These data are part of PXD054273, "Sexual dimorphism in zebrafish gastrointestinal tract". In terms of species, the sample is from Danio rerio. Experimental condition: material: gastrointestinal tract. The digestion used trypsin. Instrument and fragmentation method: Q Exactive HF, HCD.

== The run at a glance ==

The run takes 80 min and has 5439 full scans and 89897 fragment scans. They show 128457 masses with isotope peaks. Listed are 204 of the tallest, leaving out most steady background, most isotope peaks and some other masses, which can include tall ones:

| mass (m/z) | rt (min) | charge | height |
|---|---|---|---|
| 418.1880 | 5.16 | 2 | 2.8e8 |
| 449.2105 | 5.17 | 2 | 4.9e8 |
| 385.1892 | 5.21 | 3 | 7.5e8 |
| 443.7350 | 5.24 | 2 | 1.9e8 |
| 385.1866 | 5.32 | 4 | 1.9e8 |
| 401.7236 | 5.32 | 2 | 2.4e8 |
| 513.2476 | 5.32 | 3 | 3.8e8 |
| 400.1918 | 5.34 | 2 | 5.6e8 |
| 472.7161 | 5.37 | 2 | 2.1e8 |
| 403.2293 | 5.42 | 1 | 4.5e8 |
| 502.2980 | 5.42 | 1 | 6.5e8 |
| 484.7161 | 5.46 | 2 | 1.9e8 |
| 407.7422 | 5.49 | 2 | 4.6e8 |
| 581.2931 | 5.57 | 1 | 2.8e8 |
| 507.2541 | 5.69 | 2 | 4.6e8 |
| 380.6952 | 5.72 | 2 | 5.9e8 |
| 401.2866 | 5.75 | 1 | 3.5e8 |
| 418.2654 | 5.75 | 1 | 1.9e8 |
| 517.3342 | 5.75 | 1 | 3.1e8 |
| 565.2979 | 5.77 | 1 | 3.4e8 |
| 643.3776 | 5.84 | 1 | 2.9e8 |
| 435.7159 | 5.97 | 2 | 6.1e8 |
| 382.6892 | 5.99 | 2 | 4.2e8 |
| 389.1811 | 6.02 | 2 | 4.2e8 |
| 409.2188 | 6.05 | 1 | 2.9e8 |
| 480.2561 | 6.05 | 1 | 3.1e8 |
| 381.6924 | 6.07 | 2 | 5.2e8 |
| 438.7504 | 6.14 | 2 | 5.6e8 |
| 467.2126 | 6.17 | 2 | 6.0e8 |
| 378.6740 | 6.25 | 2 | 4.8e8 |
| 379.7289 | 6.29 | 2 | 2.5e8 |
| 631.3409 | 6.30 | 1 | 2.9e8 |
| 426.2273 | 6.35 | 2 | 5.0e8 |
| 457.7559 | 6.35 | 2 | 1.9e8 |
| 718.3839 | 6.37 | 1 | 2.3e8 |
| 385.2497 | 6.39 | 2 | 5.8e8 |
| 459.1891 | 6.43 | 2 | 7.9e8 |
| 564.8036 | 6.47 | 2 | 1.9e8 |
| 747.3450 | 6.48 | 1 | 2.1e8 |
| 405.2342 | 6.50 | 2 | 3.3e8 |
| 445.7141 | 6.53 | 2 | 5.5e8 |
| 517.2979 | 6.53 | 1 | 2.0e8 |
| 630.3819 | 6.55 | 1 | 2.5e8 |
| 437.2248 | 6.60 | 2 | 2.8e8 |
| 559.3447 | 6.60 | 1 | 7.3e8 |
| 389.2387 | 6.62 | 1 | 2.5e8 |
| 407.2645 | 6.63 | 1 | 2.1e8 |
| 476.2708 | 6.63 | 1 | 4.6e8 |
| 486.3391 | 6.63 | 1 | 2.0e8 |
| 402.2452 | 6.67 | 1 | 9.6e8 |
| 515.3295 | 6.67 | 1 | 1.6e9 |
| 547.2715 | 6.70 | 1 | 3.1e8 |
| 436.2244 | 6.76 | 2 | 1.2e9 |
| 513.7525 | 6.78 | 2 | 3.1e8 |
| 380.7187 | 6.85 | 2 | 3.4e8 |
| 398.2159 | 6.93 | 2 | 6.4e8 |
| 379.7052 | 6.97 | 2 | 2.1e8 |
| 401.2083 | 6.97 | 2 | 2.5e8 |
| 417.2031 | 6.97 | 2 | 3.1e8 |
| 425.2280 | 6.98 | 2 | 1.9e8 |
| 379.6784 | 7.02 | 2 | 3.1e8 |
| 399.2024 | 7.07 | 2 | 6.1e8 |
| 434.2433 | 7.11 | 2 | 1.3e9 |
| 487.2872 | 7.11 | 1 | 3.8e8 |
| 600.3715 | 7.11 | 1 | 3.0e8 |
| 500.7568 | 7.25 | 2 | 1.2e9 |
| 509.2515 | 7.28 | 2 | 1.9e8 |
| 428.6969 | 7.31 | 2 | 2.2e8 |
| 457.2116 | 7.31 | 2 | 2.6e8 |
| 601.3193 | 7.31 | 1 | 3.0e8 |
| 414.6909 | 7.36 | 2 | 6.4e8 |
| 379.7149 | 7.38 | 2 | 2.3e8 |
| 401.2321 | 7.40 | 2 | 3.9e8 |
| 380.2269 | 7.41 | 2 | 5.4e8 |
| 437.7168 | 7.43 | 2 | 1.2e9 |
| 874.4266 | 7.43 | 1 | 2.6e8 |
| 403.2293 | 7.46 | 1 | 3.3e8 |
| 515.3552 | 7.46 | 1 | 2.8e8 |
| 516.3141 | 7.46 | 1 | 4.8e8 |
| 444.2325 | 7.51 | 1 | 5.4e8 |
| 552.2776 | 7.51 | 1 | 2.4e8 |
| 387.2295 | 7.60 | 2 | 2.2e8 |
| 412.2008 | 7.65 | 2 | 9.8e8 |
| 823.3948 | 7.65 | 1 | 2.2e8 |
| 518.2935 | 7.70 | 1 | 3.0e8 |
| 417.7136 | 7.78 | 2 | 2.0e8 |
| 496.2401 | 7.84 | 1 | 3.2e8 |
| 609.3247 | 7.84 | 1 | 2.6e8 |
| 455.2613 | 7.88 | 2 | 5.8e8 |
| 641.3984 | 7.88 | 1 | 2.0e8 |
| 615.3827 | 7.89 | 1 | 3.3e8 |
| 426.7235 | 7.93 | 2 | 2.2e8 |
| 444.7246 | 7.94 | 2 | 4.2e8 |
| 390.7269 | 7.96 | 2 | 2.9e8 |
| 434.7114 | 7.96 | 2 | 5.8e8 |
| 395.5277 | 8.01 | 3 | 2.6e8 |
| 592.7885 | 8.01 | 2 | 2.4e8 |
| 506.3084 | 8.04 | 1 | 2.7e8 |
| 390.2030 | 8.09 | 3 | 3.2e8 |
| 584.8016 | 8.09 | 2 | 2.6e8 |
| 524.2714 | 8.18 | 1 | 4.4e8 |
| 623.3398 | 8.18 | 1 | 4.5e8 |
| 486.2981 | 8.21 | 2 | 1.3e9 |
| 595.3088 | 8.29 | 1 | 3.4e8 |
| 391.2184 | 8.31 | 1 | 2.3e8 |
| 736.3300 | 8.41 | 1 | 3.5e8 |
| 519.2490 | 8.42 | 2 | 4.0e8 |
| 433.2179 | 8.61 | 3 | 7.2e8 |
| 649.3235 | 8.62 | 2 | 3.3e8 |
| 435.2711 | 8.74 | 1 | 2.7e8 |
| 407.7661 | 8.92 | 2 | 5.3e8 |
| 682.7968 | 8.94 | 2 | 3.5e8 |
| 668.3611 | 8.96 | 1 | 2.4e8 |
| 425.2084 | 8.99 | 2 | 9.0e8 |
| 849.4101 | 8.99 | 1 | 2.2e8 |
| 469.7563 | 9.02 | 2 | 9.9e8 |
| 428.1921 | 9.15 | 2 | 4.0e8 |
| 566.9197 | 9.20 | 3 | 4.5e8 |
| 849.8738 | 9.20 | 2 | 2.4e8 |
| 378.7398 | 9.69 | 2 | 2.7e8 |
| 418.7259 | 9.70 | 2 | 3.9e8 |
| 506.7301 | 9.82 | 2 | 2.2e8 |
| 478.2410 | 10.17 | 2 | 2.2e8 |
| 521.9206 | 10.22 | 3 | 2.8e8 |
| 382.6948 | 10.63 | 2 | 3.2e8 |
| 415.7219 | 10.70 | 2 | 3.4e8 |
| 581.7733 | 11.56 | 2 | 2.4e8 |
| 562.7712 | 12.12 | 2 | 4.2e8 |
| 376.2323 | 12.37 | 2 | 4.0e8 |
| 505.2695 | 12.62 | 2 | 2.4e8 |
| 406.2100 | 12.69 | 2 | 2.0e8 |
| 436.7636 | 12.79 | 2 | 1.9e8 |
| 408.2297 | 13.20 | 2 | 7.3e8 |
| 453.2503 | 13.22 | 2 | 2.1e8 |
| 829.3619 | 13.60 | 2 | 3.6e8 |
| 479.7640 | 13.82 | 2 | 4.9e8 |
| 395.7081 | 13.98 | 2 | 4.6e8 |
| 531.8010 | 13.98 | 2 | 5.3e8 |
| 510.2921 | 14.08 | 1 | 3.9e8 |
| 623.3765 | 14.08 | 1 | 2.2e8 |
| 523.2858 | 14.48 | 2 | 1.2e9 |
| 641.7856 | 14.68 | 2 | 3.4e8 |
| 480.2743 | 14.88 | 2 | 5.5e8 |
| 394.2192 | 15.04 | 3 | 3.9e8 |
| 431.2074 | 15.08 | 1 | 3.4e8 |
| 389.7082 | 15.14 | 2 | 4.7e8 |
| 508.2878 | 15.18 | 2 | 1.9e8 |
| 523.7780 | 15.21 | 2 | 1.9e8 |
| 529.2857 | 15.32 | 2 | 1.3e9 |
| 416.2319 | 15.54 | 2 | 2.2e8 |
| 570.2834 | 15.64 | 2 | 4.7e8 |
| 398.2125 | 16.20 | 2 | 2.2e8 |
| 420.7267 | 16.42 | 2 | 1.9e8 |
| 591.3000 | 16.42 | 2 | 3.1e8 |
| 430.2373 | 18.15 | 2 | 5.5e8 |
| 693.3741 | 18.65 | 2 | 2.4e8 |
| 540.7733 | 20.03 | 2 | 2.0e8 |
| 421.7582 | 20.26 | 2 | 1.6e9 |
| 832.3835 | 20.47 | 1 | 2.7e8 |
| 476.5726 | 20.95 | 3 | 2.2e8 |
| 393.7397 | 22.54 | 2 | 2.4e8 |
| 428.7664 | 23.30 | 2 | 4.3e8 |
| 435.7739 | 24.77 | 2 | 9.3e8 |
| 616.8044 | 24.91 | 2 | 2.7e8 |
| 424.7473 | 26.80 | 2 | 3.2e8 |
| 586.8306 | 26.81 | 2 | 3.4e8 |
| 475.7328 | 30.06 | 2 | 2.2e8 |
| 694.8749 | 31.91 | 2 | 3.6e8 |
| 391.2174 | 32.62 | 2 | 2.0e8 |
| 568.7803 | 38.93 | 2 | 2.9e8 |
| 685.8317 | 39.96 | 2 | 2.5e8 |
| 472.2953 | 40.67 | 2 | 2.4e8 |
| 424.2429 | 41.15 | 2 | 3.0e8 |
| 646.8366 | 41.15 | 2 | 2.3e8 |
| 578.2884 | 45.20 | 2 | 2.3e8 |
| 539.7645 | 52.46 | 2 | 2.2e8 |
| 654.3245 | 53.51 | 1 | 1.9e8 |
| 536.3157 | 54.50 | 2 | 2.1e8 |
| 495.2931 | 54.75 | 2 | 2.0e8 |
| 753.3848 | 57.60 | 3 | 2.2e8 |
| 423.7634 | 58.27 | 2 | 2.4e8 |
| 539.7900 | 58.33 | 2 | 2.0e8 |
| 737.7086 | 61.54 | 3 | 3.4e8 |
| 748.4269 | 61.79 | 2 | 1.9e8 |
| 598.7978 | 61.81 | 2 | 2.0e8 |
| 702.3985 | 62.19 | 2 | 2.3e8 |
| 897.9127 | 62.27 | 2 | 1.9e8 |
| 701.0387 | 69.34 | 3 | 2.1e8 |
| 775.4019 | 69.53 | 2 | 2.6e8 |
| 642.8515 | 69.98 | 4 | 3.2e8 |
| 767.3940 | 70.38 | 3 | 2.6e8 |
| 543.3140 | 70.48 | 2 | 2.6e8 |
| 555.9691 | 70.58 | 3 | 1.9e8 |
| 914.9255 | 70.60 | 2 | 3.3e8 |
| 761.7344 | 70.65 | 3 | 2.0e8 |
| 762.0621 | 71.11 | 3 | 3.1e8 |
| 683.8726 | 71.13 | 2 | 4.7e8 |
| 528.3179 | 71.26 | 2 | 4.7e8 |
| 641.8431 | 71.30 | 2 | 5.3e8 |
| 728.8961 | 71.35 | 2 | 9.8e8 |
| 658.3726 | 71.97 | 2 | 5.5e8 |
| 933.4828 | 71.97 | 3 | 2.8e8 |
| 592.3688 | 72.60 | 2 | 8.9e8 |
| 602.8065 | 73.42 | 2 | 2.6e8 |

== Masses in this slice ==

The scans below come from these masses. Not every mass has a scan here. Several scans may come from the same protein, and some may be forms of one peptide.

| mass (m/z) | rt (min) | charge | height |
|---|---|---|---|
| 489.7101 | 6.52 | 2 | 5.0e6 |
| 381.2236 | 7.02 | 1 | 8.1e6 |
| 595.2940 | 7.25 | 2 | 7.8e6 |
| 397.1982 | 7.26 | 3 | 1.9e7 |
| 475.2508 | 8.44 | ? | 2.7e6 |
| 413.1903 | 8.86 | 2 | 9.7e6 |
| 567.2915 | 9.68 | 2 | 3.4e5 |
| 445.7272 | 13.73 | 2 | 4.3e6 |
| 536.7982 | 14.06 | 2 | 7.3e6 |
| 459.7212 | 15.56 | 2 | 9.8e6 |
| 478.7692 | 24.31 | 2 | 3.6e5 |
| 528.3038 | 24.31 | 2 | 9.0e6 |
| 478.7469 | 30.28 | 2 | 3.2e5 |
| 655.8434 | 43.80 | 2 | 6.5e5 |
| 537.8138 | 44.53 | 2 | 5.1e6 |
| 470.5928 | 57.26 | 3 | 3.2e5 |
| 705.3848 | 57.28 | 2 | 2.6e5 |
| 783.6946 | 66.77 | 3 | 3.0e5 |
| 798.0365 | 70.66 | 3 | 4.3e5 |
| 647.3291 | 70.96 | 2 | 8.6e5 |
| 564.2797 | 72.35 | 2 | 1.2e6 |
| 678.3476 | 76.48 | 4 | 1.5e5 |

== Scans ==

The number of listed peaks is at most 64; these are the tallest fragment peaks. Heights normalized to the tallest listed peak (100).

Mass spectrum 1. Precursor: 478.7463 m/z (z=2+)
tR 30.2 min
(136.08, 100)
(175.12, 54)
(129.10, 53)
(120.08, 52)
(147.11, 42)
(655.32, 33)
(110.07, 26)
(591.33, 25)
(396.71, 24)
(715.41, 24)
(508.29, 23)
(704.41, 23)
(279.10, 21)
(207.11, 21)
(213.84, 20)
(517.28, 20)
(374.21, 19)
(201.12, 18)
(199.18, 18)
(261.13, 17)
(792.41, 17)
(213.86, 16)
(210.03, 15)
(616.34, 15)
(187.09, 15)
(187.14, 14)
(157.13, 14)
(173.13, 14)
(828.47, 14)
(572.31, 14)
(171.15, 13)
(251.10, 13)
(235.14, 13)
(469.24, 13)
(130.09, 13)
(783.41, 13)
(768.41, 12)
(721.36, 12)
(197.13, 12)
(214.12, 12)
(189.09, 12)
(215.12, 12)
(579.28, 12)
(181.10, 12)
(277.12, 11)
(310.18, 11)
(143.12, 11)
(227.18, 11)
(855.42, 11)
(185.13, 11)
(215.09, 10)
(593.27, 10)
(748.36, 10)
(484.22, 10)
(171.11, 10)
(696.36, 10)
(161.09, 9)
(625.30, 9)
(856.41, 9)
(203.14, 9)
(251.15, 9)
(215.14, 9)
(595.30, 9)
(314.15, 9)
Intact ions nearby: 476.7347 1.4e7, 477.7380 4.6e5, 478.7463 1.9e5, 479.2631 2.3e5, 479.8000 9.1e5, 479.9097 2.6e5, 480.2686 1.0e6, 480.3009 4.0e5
Fragment ions: no ion series assigned
Peptide candidates: no peptide assigned

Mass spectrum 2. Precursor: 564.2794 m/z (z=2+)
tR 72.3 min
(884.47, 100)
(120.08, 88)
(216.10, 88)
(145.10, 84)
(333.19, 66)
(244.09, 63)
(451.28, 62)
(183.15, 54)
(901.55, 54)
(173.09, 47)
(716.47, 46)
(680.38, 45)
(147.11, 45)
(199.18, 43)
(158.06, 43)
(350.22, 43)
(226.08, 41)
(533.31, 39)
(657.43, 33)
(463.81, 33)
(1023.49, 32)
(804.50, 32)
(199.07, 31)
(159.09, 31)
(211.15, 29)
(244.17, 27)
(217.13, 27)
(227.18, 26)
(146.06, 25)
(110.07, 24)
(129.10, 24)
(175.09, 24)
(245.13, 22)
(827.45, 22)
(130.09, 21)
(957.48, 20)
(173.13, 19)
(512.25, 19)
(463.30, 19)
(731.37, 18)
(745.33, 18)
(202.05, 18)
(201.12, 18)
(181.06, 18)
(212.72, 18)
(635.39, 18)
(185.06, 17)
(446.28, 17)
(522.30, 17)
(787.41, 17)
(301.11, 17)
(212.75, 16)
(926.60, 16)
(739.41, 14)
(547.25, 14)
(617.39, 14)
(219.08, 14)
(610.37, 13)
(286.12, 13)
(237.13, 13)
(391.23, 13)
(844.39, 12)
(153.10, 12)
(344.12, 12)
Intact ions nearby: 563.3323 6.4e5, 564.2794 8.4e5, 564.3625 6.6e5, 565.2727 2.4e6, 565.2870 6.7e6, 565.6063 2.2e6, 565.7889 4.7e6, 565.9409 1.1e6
Fragment ions: 147.11 (y1), 333.19 (y2), 446.28 (y3), 533.31 (y4), 680.38 (y5), 827.45 (y6), 884.47 (y7), 244.09 (b2), 301.11 (b3), 129.10 (y1-18), 130.09 (y1-17), 226.08 (b2-18), 216.10 (a2), 120.08 (immonium F), 159.09 (immonium W)
Peptide candidates:
#1 NEGFFSLWK - 99%

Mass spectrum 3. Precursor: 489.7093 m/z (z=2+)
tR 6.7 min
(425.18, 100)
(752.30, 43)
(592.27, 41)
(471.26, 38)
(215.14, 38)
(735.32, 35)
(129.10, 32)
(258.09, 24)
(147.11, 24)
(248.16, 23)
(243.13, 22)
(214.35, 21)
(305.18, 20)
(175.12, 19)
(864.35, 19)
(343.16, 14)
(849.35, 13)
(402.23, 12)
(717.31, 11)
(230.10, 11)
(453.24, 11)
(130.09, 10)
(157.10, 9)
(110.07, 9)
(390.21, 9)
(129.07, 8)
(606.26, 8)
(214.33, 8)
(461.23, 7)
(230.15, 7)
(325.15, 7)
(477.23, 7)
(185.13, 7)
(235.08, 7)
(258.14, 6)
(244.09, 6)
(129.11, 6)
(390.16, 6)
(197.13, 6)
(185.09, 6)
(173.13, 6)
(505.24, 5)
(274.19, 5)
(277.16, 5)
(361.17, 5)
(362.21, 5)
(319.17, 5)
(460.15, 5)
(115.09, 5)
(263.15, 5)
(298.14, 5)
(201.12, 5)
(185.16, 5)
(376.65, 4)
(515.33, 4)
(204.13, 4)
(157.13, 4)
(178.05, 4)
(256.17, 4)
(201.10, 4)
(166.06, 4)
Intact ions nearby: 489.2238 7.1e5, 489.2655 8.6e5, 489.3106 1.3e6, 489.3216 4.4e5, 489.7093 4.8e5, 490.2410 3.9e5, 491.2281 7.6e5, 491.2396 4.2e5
Fragment ions: 175.12 (y1), 319.17 (y3), 390.21 (y4), 505.24 (y5), 592.27 (y6), 752.30 (y7), 376.65 (y7^2), 849.35 (y8), 425.18 (y8^2), 129.07 (b2), 460.15 (internal PC(cam)SD), 129.11 (immonium R)
Peptide candidates:
#1 GAPC(cam)SDASGR isolated at M+1 - 99%

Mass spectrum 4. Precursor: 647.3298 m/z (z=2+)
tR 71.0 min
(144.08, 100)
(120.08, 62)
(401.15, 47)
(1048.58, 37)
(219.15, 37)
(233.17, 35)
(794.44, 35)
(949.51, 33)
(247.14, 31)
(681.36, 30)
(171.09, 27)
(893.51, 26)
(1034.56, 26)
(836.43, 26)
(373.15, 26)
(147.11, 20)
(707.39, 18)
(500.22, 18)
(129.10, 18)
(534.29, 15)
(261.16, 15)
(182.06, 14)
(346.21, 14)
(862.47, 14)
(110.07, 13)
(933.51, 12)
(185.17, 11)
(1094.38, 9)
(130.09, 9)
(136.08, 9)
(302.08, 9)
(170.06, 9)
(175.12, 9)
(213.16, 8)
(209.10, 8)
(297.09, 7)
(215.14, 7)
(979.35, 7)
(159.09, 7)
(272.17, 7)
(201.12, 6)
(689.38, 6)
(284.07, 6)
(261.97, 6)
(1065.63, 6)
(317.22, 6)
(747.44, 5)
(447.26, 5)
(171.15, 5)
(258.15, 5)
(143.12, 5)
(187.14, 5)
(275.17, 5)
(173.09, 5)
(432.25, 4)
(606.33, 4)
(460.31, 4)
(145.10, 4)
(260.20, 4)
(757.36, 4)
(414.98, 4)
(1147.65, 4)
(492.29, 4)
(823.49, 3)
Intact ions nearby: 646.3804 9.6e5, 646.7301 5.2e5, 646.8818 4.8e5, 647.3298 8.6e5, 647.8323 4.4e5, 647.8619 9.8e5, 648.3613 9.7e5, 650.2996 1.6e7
Fragment ions: 147.11 (y1), 275.17 (y2), 346.21 (y3), 447.26 (y4), 534.29 (y5), 681.36 (y6), 794.44 (y7), 893.51 (y8), 302.08 (b3), 401.15 (b4), 500.22 (b5), 129.10 (y1-18), 130.09 (y1-17), 258.15 (y2-17), 284.07 (b3-18), 373.15 (a4), 120.08 (immonium F)
Peptide candidates:
#1 C(pyrocam)SAVVLFSTAQK - 70%
#2 none of these - 30%

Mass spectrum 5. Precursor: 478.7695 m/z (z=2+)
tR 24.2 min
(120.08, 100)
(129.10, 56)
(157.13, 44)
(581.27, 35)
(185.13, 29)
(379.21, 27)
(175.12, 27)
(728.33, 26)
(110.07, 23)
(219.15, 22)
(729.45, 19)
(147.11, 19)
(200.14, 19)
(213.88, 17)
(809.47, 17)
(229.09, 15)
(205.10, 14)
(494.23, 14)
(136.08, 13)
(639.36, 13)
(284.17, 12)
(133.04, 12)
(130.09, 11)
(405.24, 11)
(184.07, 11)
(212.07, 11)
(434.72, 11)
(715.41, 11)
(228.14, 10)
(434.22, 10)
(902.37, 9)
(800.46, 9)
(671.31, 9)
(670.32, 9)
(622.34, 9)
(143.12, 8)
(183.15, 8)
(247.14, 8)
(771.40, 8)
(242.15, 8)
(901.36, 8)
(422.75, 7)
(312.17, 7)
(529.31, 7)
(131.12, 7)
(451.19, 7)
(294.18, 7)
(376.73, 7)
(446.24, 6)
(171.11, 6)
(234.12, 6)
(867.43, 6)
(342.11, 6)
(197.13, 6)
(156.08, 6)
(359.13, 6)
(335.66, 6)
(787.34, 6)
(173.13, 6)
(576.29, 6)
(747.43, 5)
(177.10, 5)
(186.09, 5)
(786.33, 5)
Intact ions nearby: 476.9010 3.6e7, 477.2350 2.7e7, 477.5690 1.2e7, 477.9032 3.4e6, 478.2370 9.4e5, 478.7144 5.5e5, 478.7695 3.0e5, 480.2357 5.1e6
Fragment ions: 147.11 (y1), 284.17 (y2), 639.36 (y5), 376.73 (y6^2), 809.47 (y7), 405.24 (y7^2), 205.10 (b2), 446.24 (b4), 129.10 (y1-18), 130.09 (y1-17), 622.34 (y5-17), 177.10 (a2), 110.07 (immonium H), 120.08 (immonium F)
Peptide candidates:
#1 FGLQQVHK - 99%

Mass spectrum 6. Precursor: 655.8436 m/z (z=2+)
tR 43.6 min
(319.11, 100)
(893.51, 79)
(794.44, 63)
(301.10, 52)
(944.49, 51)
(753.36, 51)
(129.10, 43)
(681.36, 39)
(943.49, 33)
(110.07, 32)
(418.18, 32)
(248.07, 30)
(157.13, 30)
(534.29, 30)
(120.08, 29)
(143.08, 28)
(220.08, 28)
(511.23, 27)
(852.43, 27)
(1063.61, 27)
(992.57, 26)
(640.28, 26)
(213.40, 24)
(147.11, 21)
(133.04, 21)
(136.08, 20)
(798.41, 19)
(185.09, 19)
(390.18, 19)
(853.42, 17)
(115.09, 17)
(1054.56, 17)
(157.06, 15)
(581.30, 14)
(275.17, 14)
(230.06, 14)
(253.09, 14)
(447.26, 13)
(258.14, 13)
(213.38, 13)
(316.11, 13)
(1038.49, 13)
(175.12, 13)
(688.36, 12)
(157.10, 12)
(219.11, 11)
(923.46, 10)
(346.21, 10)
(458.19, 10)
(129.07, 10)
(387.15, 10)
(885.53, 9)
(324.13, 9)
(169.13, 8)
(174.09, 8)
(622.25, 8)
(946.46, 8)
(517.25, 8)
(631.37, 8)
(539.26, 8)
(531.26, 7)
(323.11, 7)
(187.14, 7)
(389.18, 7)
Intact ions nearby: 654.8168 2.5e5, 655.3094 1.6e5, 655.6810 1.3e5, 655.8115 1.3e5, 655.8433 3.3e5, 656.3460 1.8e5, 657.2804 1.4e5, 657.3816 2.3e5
Fragment ions: 147.11 (y1), 275.17 (y2), 346.21 (y3), 447.26 (y4), 534.29 (y5), 681.36 (y6), 794.44 (y7), 893.51 (y8), 992.57 (y9), 1063.61 (y10), 248.07 (b2), 319.11 (b3), 418.18 (b4), 129.10 (y1-18), 258.14 (y2-17), 230.06 (b2-18), 301.10 (b3-18), 133.04 (a1), 220.08 (a2), 390.18 (a4), 120.08 (immonium F)
Peptide candidates:
#1 C(cam)SAVVLFSTAQK - 99%

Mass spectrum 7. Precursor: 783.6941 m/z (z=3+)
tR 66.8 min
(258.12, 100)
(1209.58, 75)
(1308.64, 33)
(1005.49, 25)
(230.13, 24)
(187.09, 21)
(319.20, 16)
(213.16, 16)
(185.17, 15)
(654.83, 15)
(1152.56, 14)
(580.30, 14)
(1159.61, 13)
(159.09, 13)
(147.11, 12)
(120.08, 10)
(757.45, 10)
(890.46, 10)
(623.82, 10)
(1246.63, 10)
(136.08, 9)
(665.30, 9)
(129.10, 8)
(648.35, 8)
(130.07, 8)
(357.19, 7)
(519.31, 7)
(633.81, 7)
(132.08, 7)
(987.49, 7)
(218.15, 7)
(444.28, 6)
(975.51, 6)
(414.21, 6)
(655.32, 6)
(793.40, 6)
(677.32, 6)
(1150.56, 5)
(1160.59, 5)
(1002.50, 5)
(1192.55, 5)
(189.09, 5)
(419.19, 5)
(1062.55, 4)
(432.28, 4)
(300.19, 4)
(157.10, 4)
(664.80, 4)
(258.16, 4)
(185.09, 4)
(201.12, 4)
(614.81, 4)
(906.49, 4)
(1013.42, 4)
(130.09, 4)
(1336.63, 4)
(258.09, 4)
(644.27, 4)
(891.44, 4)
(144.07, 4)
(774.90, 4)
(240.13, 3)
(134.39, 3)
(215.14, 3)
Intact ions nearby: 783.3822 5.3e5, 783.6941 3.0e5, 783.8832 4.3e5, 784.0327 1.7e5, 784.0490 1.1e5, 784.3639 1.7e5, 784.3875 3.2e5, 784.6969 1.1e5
Fragment ions: 147.11 (y1), 757.45 (y7), 987.49 (y9), 1150.56 (y10), 1336.63 (y11), 1002.50 (y17^2), 1013.42 (b9), 129.10 (y1-18), 130.09 (y1-17), 891.44 (y15-18^2), 189.09 (a2), 136.08 (immonium Y), 159.09 (immonium W)
Peptide candidates:
#1 DTEGM(ox)VHQVWYDDPESIALK - 90%
Looks chimeric with: AWVGFDNQESITAK, 2+, precursor 783.38. Ions: 218.15 (y2), 258.12 (b2), 319.20 (y3), 357.19 (b3), 414.21 (b4), 432.28 (y4), 519.31 (y5), 648.35 (y6), 890.46 (y8), 1005.49 (y9), 1152.56 (y10), 1209.58 (y11), 1308.64 (y12)

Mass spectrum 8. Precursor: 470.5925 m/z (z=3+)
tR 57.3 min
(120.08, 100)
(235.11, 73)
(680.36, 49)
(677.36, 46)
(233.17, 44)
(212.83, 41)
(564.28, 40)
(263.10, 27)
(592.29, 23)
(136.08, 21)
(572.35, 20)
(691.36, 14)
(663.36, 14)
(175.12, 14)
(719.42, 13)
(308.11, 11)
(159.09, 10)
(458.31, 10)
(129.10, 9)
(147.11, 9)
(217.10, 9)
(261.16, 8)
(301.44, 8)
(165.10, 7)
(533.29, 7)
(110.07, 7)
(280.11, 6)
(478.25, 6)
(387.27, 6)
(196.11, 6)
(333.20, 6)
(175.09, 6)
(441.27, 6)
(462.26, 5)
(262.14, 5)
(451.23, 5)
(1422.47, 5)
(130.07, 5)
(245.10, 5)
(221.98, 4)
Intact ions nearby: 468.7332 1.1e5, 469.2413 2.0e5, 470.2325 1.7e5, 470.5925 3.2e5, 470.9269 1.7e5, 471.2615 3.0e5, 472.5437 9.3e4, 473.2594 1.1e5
Fragment ions: 175.12 (y1), 387.27 (y3), 458.31 (y4), 572.35 (y5), 719.42 (y6), 478.25 (b4), 592.29 (b5), 691.36 (b6), 663.36 (a6), 120.08 (immonium F), 136.08 (immonium Y)
Peptide candidates:
#1 RGYTNVFNALVR - 99%

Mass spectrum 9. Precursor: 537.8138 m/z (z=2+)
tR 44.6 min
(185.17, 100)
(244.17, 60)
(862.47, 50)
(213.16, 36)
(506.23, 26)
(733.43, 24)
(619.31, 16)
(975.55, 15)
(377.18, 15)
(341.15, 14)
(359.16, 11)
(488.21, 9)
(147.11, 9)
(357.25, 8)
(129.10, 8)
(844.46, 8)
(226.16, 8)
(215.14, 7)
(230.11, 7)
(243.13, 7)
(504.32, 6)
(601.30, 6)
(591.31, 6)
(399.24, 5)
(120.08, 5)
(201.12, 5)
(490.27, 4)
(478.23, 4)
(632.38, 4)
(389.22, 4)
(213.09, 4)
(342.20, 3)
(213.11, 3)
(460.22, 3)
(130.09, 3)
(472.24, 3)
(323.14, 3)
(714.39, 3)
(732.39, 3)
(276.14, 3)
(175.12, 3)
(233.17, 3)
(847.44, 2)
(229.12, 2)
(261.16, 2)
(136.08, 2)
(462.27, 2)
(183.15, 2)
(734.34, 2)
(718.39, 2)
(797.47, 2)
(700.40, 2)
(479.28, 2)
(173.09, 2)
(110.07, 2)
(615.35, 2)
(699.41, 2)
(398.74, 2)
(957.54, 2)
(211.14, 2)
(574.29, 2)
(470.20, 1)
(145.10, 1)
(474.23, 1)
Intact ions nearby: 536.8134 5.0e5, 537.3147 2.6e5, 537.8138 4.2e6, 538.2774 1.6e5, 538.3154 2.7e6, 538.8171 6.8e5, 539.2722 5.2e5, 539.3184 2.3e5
Fragment ions: 147.11 (y1), 244.17 (y2), 357.25 (y3), 504.32 (y4), 632.38 (y5), 733.43 (y6), 862.47 (y7), 975.55 (y8), 213.16 (b2), 342.20 (b3), 129.10 (y1-18), 130.09 (y1-17), 226.16 (y2-18), 615.35 (y5-17), 844.46 (y7-18), 957.54 (y8-18), 479.28 (y8-18^2), 185.17 (a2), 183.15 (internal LP-28), 211.14 (internal LP), 215.14 (internal LE-28), 230.11 (internal TQ), 233.17 (internal FL-28), 243.13 (internal LE), 261.16 (internal FL), 276.14 (internal QF), 341.15 (internal ETQ-18), 359.16 (internal ETQ), 377.18 (internal TQF), 389.22 (internal QFL), 472.24 (internal LETQ), 490.27 (internal TQFL), 506.23 (internal ETQF), 120.08 (immonium F)
Peptide candidates:
#1 VLETQFLPK - 99%

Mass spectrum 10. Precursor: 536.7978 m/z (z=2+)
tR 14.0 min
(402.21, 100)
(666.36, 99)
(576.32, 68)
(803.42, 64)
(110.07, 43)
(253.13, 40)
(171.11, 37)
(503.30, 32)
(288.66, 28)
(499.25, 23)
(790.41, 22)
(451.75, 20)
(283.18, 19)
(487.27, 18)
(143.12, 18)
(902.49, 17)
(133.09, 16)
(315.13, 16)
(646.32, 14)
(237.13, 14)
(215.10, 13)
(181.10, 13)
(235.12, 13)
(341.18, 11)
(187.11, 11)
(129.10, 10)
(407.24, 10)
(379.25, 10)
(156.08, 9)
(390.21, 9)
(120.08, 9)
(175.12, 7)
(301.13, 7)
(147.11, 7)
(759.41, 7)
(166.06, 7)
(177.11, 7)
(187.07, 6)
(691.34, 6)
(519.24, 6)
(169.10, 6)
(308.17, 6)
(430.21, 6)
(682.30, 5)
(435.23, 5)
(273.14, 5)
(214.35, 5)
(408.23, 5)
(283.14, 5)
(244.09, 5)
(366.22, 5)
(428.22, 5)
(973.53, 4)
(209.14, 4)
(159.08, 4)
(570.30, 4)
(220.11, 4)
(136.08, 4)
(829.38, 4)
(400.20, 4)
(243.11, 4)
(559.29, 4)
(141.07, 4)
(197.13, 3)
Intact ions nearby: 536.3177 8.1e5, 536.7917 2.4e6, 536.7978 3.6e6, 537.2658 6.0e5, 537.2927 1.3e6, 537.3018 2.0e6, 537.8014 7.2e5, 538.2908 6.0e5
Fragment ions: 175.12 (y1), 390.21 (y3), 503.30 (y4), 666.36 (y5), 803.42 (y6), 402.21 (y6^2), 902.49 (y7), 451.75 (y7^2), 973.53 (y8), 487.27 (y8^2), 171.11 (b2), 407.24 (b4), 570.30 (b5), 143.12 (a2), 379.25 (a4), 209.14 (internal VH-28), 237.13 (internal VH), 273.14 (internal HY-28), 301.13 (internal HY), 308.17 (internal AVH), 110.07 (immonium H), 136.08 (immonium Y)
Peptide candidates:
#1 VAVHYLNTR - 99%

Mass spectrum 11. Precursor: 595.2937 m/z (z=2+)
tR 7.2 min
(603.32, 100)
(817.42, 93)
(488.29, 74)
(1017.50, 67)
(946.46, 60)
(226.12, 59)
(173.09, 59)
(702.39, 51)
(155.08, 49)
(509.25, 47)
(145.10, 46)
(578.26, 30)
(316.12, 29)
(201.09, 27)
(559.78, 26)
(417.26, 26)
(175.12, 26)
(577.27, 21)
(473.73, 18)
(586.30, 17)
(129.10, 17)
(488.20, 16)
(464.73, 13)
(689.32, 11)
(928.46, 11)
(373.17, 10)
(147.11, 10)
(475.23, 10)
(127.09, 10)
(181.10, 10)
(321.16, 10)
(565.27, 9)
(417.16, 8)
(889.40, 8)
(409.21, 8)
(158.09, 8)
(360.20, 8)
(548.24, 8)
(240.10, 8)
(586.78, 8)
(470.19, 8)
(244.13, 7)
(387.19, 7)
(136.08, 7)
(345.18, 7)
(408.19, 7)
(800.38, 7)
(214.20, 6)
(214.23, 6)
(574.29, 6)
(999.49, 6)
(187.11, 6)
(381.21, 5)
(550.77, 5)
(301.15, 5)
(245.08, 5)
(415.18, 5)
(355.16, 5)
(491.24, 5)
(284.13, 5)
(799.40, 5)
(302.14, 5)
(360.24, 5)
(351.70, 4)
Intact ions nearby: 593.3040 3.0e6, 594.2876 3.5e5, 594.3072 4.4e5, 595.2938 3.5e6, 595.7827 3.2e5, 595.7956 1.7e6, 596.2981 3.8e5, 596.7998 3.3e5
Fragment ions: 147.11 (y1), 417.26 (y4), 488.29 (y5), 603.32 (y6), 702.39 (y7), 351.70 (y7^2), 817.42 (y8), 409.21 (y8^2), 946.46 (y9), 473.73 (y9^2), 1017.50 (y10), 509.25 (y10^2), 559.78 (y11^2), 173.09 (b2), 244.13 (b3), 373.17 (b4), 488.20 (b5), 129.10 (y1-18), 799.40 (y8-18), 928.46 (y9-18), 464.73 (y9-18^2), 999.49 (y10-18), 550.77 (y11-18^2), 155.08 (b2-18), 226.12 (b3-18), 355.16 (b4-18), 470.19 (b5-18), 145.10 (a2), 345.18 (a4), 586.30 (parent-18^2), 586.78 (parent-17^2), 201.09 (internal AE), 245.08 (internal ED), 284.13 (internal TAE-18), 302.14 (internal TAE), 316.12 (internal AED), 415.18 (internal AEDV), 417.16 (internal TAED)
Peptide candidates:
#1 ATAEDVDAGGRK - 99%

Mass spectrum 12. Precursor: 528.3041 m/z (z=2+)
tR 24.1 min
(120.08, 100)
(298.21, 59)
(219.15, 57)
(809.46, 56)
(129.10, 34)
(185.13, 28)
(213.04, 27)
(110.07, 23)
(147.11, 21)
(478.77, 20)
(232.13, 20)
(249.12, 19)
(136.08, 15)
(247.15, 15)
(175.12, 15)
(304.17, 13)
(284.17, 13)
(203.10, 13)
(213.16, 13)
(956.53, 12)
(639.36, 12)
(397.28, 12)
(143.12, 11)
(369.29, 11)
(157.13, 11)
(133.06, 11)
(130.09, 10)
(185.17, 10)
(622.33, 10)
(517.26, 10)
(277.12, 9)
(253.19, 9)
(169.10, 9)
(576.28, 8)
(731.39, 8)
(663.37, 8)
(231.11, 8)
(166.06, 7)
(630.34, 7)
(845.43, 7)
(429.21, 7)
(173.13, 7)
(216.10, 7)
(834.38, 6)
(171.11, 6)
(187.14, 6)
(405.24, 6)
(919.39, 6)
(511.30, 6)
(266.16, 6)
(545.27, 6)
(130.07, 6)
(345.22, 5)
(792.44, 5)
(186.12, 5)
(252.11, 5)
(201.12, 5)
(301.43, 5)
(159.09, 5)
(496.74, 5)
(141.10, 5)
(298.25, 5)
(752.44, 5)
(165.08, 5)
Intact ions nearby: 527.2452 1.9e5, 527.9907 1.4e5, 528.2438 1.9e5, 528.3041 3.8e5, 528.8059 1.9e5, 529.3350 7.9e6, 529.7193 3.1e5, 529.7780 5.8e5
Against scan 5, this peptide measures about 99.07 Da heavier. The two peak together, so the shorter may have broken off the longer in the ion source. The peaks in common include scan 5's y1, y2, y5, y7 and y7^2. Shifted by that mass: that scan's b2 to 304.17 (b3 here).
Fragment ions: 147.11 (y1), 284.17 (y2), 511.30 (y4), 639.36 (y5), 752.44 (y6), 809.46 (y7), 405.24 (y7^2), 956.53 (y8), 478.77 (y8^2), 247.15 (b2), 304.17 (b3), 129.10 (y1-18), 130.09 (y1-17), 266.16 (y2-18), 622.33 (y5-17), 792.44 (y7-17), 219.15 (a2), 143.12 (internal GL-28), 171.11 (internal GL), 110.07 (immonium H), 120.08 (immonium F)
Peptide candidates:
#1 VFGLQQVHK - 99%

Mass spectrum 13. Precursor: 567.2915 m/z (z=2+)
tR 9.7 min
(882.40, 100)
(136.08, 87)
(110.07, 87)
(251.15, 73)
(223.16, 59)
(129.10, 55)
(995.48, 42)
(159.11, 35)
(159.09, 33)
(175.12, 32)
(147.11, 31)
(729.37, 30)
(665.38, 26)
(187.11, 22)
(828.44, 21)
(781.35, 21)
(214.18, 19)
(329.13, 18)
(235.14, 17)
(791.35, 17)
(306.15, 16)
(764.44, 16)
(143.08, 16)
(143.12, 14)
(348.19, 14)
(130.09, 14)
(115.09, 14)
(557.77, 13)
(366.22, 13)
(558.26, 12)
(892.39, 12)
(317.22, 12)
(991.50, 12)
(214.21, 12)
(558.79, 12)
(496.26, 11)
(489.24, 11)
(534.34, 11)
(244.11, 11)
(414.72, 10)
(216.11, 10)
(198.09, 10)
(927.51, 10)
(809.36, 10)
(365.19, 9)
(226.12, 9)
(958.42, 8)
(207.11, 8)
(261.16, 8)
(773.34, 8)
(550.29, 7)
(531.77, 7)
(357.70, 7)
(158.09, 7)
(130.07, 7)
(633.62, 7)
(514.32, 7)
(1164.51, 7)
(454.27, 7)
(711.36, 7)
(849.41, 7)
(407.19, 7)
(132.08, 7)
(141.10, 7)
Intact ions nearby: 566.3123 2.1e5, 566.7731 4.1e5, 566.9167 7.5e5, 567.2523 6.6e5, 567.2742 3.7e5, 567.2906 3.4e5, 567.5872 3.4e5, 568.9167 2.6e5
Fragment ions: 147.11 (y1), 317.22 (y3), 454.27 (y4), 729.37 (y6), 365.19 (y6^2), 828.44 (y7), 414.72 (y7^2), 991.50 (y8), 496.26 (y8^2), 531.77 (y9^2), 143.08 (b2), 306.15 (b3), 129.10 (y1-18), 130.09 (y1-17), 764.44 (y7-64), 927.51 (y8-64), 115.09 (a2), 110.07 (immonium H), 136.08 (immonium Y)
Peptide candidates:
#1 AAYVM(ox)QHGLK - 99%
Looks chimeric with: HLTYENAER, 2+, precursor 566.77. Ions: 175.12 (y1), 251.15 (b2), 489.24 (y4), 882.40 (y7), 958.42 (b8), 995.48 (y8)

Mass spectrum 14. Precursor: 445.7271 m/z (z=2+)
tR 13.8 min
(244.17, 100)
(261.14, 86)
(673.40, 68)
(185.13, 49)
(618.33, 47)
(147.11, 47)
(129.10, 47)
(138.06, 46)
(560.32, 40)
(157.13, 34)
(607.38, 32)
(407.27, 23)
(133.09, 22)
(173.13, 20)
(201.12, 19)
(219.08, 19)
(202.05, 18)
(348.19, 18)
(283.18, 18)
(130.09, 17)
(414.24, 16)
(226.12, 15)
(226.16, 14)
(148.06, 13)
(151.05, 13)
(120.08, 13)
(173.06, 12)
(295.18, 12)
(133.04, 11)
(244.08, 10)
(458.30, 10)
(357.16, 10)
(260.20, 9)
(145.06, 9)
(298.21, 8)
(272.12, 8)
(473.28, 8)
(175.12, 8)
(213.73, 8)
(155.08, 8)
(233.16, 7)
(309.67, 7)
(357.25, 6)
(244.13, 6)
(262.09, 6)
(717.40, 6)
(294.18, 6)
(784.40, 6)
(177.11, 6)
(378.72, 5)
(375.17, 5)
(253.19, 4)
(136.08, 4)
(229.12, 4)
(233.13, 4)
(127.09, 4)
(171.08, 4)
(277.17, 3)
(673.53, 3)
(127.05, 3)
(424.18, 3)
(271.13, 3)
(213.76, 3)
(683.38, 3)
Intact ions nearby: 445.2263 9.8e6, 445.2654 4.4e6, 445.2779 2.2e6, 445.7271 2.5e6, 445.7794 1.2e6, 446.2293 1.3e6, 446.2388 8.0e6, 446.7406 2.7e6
Fragment ions: 147.11 (y1), 244.17 (y2), 357.25 (y3), 458.30 (y4), 618.33 (y5), 309.67 (y5^2), 717.40 (y6), 173.06 (b2), 272.12 (b3), 129.10 (y1-18), 130.09 (y1-17), 226.16 (y2-18), 145.06 (a2), 244.13 (a3), 357.16 (internal C(cam)TI-18), 375.17 (internal C(cam)TI), 133.04 (immonium C(cam))
Peptide candidates:
#1 DGVC(cam)TIPK isolated at M+1 - 99%

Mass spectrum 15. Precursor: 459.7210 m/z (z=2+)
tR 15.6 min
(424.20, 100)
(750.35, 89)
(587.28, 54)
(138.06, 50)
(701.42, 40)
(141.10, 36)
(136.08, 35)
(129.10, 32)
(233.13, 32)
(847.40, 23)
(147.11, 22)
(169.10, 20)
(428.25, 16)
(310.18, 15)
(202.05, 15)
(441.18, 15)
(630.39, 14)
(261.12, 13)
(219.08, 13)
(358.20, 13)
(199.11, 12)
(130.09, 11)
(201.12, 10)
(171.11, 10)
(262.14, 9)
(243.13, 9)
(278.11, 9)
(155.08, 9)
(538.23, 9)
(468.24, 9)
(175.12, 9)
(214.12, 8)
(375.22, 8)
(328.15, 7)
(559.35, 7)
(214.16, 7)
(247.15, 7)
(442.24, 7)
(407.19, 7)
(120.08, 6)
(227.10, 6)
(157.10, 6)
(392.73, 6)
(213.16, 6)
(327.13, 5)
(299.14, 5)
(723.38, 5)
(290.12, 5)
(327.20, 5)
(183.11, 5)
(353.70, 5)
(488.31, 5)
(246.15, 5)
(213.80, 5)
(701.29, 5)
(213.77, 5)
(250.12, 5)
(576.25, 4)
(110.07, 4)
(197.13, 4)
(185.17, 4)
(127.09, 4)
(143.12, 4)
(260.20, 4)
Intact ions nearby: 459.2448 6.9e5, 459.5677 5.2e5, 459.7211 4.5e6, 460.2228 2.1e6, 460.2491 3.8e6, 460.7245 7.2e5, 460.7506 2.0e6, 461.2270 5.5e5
Fragment ions: 147.11 (y1), 310.18 (y2), 587.28 (y4), 750.35 (y5), 847.40 (y6), 424.20 (y6^2), 169.10 (b2), 129.10 (y1-18), 130.09 (y1-17), 407.19 (y3-17), 141.10 (a2), 233.13 (internal PY-28), 250.12 (internal YN-28), 261.12 (internal PY), 278.11 (internal YN), 299.14 (internal YY-28), 327.13 (internal YY), 441.18 (internal YYN), 538.23 (internal PYYN), 701.29 (internal PYYNY), 136.08 (immonium Y)
Peptide candidates:
#1 APYYNYK - 85%
#2 none of these - 15%

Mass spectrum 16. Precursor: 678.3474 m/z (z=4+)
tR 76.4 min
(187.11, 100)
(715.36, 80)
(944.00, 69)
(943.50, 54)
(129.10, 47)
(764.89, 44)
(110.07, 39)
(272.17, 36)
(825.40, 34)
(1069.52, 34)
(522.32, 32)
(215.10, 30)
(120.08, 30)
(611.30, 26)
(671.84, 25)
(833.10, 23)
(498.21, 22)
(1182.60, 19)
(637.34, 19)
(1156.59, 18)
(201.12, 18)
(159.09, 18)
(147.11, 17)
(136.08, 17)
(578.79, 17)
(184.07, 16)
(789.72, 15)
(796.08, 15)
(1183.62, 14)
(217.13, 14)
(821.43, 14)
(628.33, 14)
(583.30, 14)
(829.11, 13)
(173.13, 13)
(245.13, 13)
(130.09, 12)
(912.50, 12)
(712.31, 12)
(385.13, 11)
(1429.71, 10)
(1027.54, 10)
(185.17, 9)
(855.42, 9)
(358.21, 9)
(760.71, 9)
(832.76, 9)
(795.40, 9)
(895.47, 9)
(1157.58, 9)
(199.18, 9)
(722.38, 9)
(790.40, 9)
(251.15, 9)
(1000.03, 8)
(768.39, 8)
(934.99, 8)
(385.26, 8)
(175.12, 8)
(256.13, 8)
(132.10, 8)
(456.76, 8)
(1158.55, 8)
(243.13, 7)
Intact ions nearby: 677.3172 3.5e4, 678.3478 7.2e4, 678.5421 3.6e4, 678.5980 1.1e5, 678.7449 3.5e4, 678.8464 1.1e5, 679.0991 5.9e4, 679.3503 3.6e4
Fragment ions: 175.12 (y1), 272.17 (y2), 385.26 (y3), 522.32 (y4), 637.34 (y5), 912.50 (y7), 456.76 (y7^2), 1027.54 (y8), 578.79 (y9^2), 628.33 (y10^2), 671.84 (y11^2), 1429.71 (y12), 715.36 (y12^2), 764.89 (y13^2), 821.43 (y14^2), 943.50 (y16^2), 1000.03 (y17^2), 832.76 (y21^3), 215.10 (b2), 712.31 (b6), 825.40 (b7), 1069.52 (b9), 1182.60 (b10), 895.47 (y7-17), 934.99 (y16-17^2), 187.11 (a2), 173.13 (internal LS-28), 201.12 (internal LS), 217.13 (internal PF-28), 245.13 (internal PF), 251.15 (internal HI), 358.21 (internal IPF), 385.13 (internal SC(cam)H), 498.21 (internal LSC(cam)H), 110.07 (immonium H), 120.08 (immonium F), 833.10 (y21^3 13C), 944.00 (y16^2 13C)
Peptide candidates:
#1 DVLSC(cam)HIPFLVSSVEDFKDHIPR - 99%

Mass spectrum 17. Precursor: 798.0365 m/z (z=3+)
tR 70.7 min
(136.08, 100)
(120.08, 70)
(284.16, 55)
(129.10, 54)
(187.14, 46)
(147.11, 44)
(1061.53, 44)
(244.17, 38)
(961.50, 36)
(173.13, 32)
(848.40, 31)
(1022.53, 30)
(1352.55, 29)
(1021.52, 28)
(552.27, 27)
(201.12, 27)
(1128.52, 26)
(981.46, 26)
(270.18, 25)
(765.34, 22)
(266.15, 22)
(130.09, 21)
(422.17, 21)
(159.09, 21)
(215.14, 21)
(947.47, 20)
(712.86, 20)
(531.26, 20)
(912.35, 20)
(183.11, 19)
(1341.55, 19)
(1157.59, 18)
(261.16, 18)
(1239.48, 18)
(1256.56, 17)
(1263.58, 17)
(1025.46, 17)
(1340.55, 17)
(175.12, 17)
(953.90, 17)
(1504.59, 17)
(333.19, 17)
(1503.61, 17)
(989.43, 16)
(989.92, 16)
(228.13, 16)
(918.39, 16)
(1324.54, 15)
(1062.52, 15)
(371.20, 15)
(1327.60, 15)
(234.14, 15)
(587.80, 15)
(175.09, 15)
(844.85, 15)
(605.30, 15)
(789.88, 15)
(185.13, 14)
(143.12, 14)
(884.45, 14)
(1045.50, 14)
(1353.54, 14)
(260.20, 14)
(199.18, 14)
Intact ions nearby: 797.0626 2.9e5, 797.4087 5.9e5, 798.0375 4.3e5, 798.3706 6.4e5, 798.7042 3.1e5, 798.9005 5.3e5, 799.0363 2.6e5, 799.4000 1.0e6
Fragment ions: 147.11 (y1), 234.14 (y2), 371.20 (y3), 605.30 (y5), 765.34 (y6), 912.35 (y7), 1025.46 (y8), 1340.55 (y11), 1503.61 (y12), 844.85 (y14^2), 918.39 (y15^2), 953.90 (y16^2), 989.43 (y17^2), 201.12 (b2), 129.10 (y1-18), 130.09 (y1-17), 183.11 (b2-18), 284.16 (b3-18), 173.13 (a2), 120.08 (immonium F), 136.08 (immonium Y), 1341.55 (y11 13C)
Peptide candidates:
#1 VTTIAAFGQYDAELM(ox)C(cam)YAHSK - 99%

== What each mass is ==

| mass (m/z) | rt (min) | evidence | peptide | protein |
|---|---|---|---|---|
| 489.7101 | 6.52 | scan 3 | GAPC(cam)SDASGR isolated at M+1 | ctbs |
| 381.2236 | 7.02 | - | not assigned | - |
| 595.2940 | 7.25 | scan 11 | ATAEDVDAGGRK | lxn |
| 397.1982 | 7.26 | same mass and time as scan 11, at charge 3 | ATAEDVDAGGRK | lxn |
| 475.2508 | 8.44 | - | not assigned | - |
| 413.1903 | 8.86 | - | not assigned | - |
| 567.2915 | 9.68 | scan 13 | AAYVM(ox)QHGLK | ctbs |
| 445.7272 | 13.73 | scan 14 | DGVC(cam)TIPK isolated at M+1 | ctbs |
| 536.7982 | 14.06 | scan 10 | VAVHYLNTR | lxn |
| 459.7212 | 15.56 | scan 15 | APYYNYK | ctbs |
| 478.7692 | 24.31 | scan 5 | FGLQQVHK | lxn |
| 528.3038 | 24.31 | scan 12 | VFGLQQVHK | lxn |
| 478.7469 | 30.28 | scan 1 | not assigned | - |
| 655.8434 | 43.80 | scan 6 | C(cam)SAVVLFSTAQK | lxn |
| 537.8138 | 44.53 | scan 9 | VLETQFLPK | lxn |
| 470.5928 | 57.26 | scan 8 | RGYTNVFNALVR | slc25a11 |
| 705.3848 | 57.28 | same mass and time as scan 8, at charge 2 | RGYTNVFNALVR | slc25a11 |
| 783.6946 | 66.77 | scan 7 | DTEGM(ox)VHQVWYDDPESIALK | ctbs |
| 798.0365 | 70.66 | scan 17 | VTTIAAFGQYDAELM(ox)C(cam)YAHSK | ctbs |
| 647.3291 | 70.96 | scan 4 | C(pyrocam)SAVVLFSTAQK (uncertain) | lxn, if the peptide is right |
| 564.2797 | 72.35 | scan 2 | NEGFFSLWK | slc25a11 |
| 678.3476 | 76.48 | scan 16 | DVLSC(cam)HIPFLVSSVEDFKDHIPR | nckap1 |

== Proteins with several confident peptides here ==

- Scans 2 and 8: 2 peptides of Mitochondrial 2-oxoglutarate/malate carrier protein (slc25a11, Q6IQ89). These scans cover residues 153-164 and 266-274 of its 308 residues.
- Scans 3, 7, 13, 14, 15 and 17: 6 peptides of Di-N-acetylchitobiase (ctbs, Q504D9). These scans cover residues 58-78, 246-253, 258-267 and 293-329 of its 361 residues.
- Scans 5, 6, 9, 10, 11 and 12: 6 peptides of Latexin isoform X1 (lxn, A0A8M3ASB5). These scans cover residues 77-85, 92-112, 131-142 and 269-277 of its 291 residues. Scan 4 may belong here too.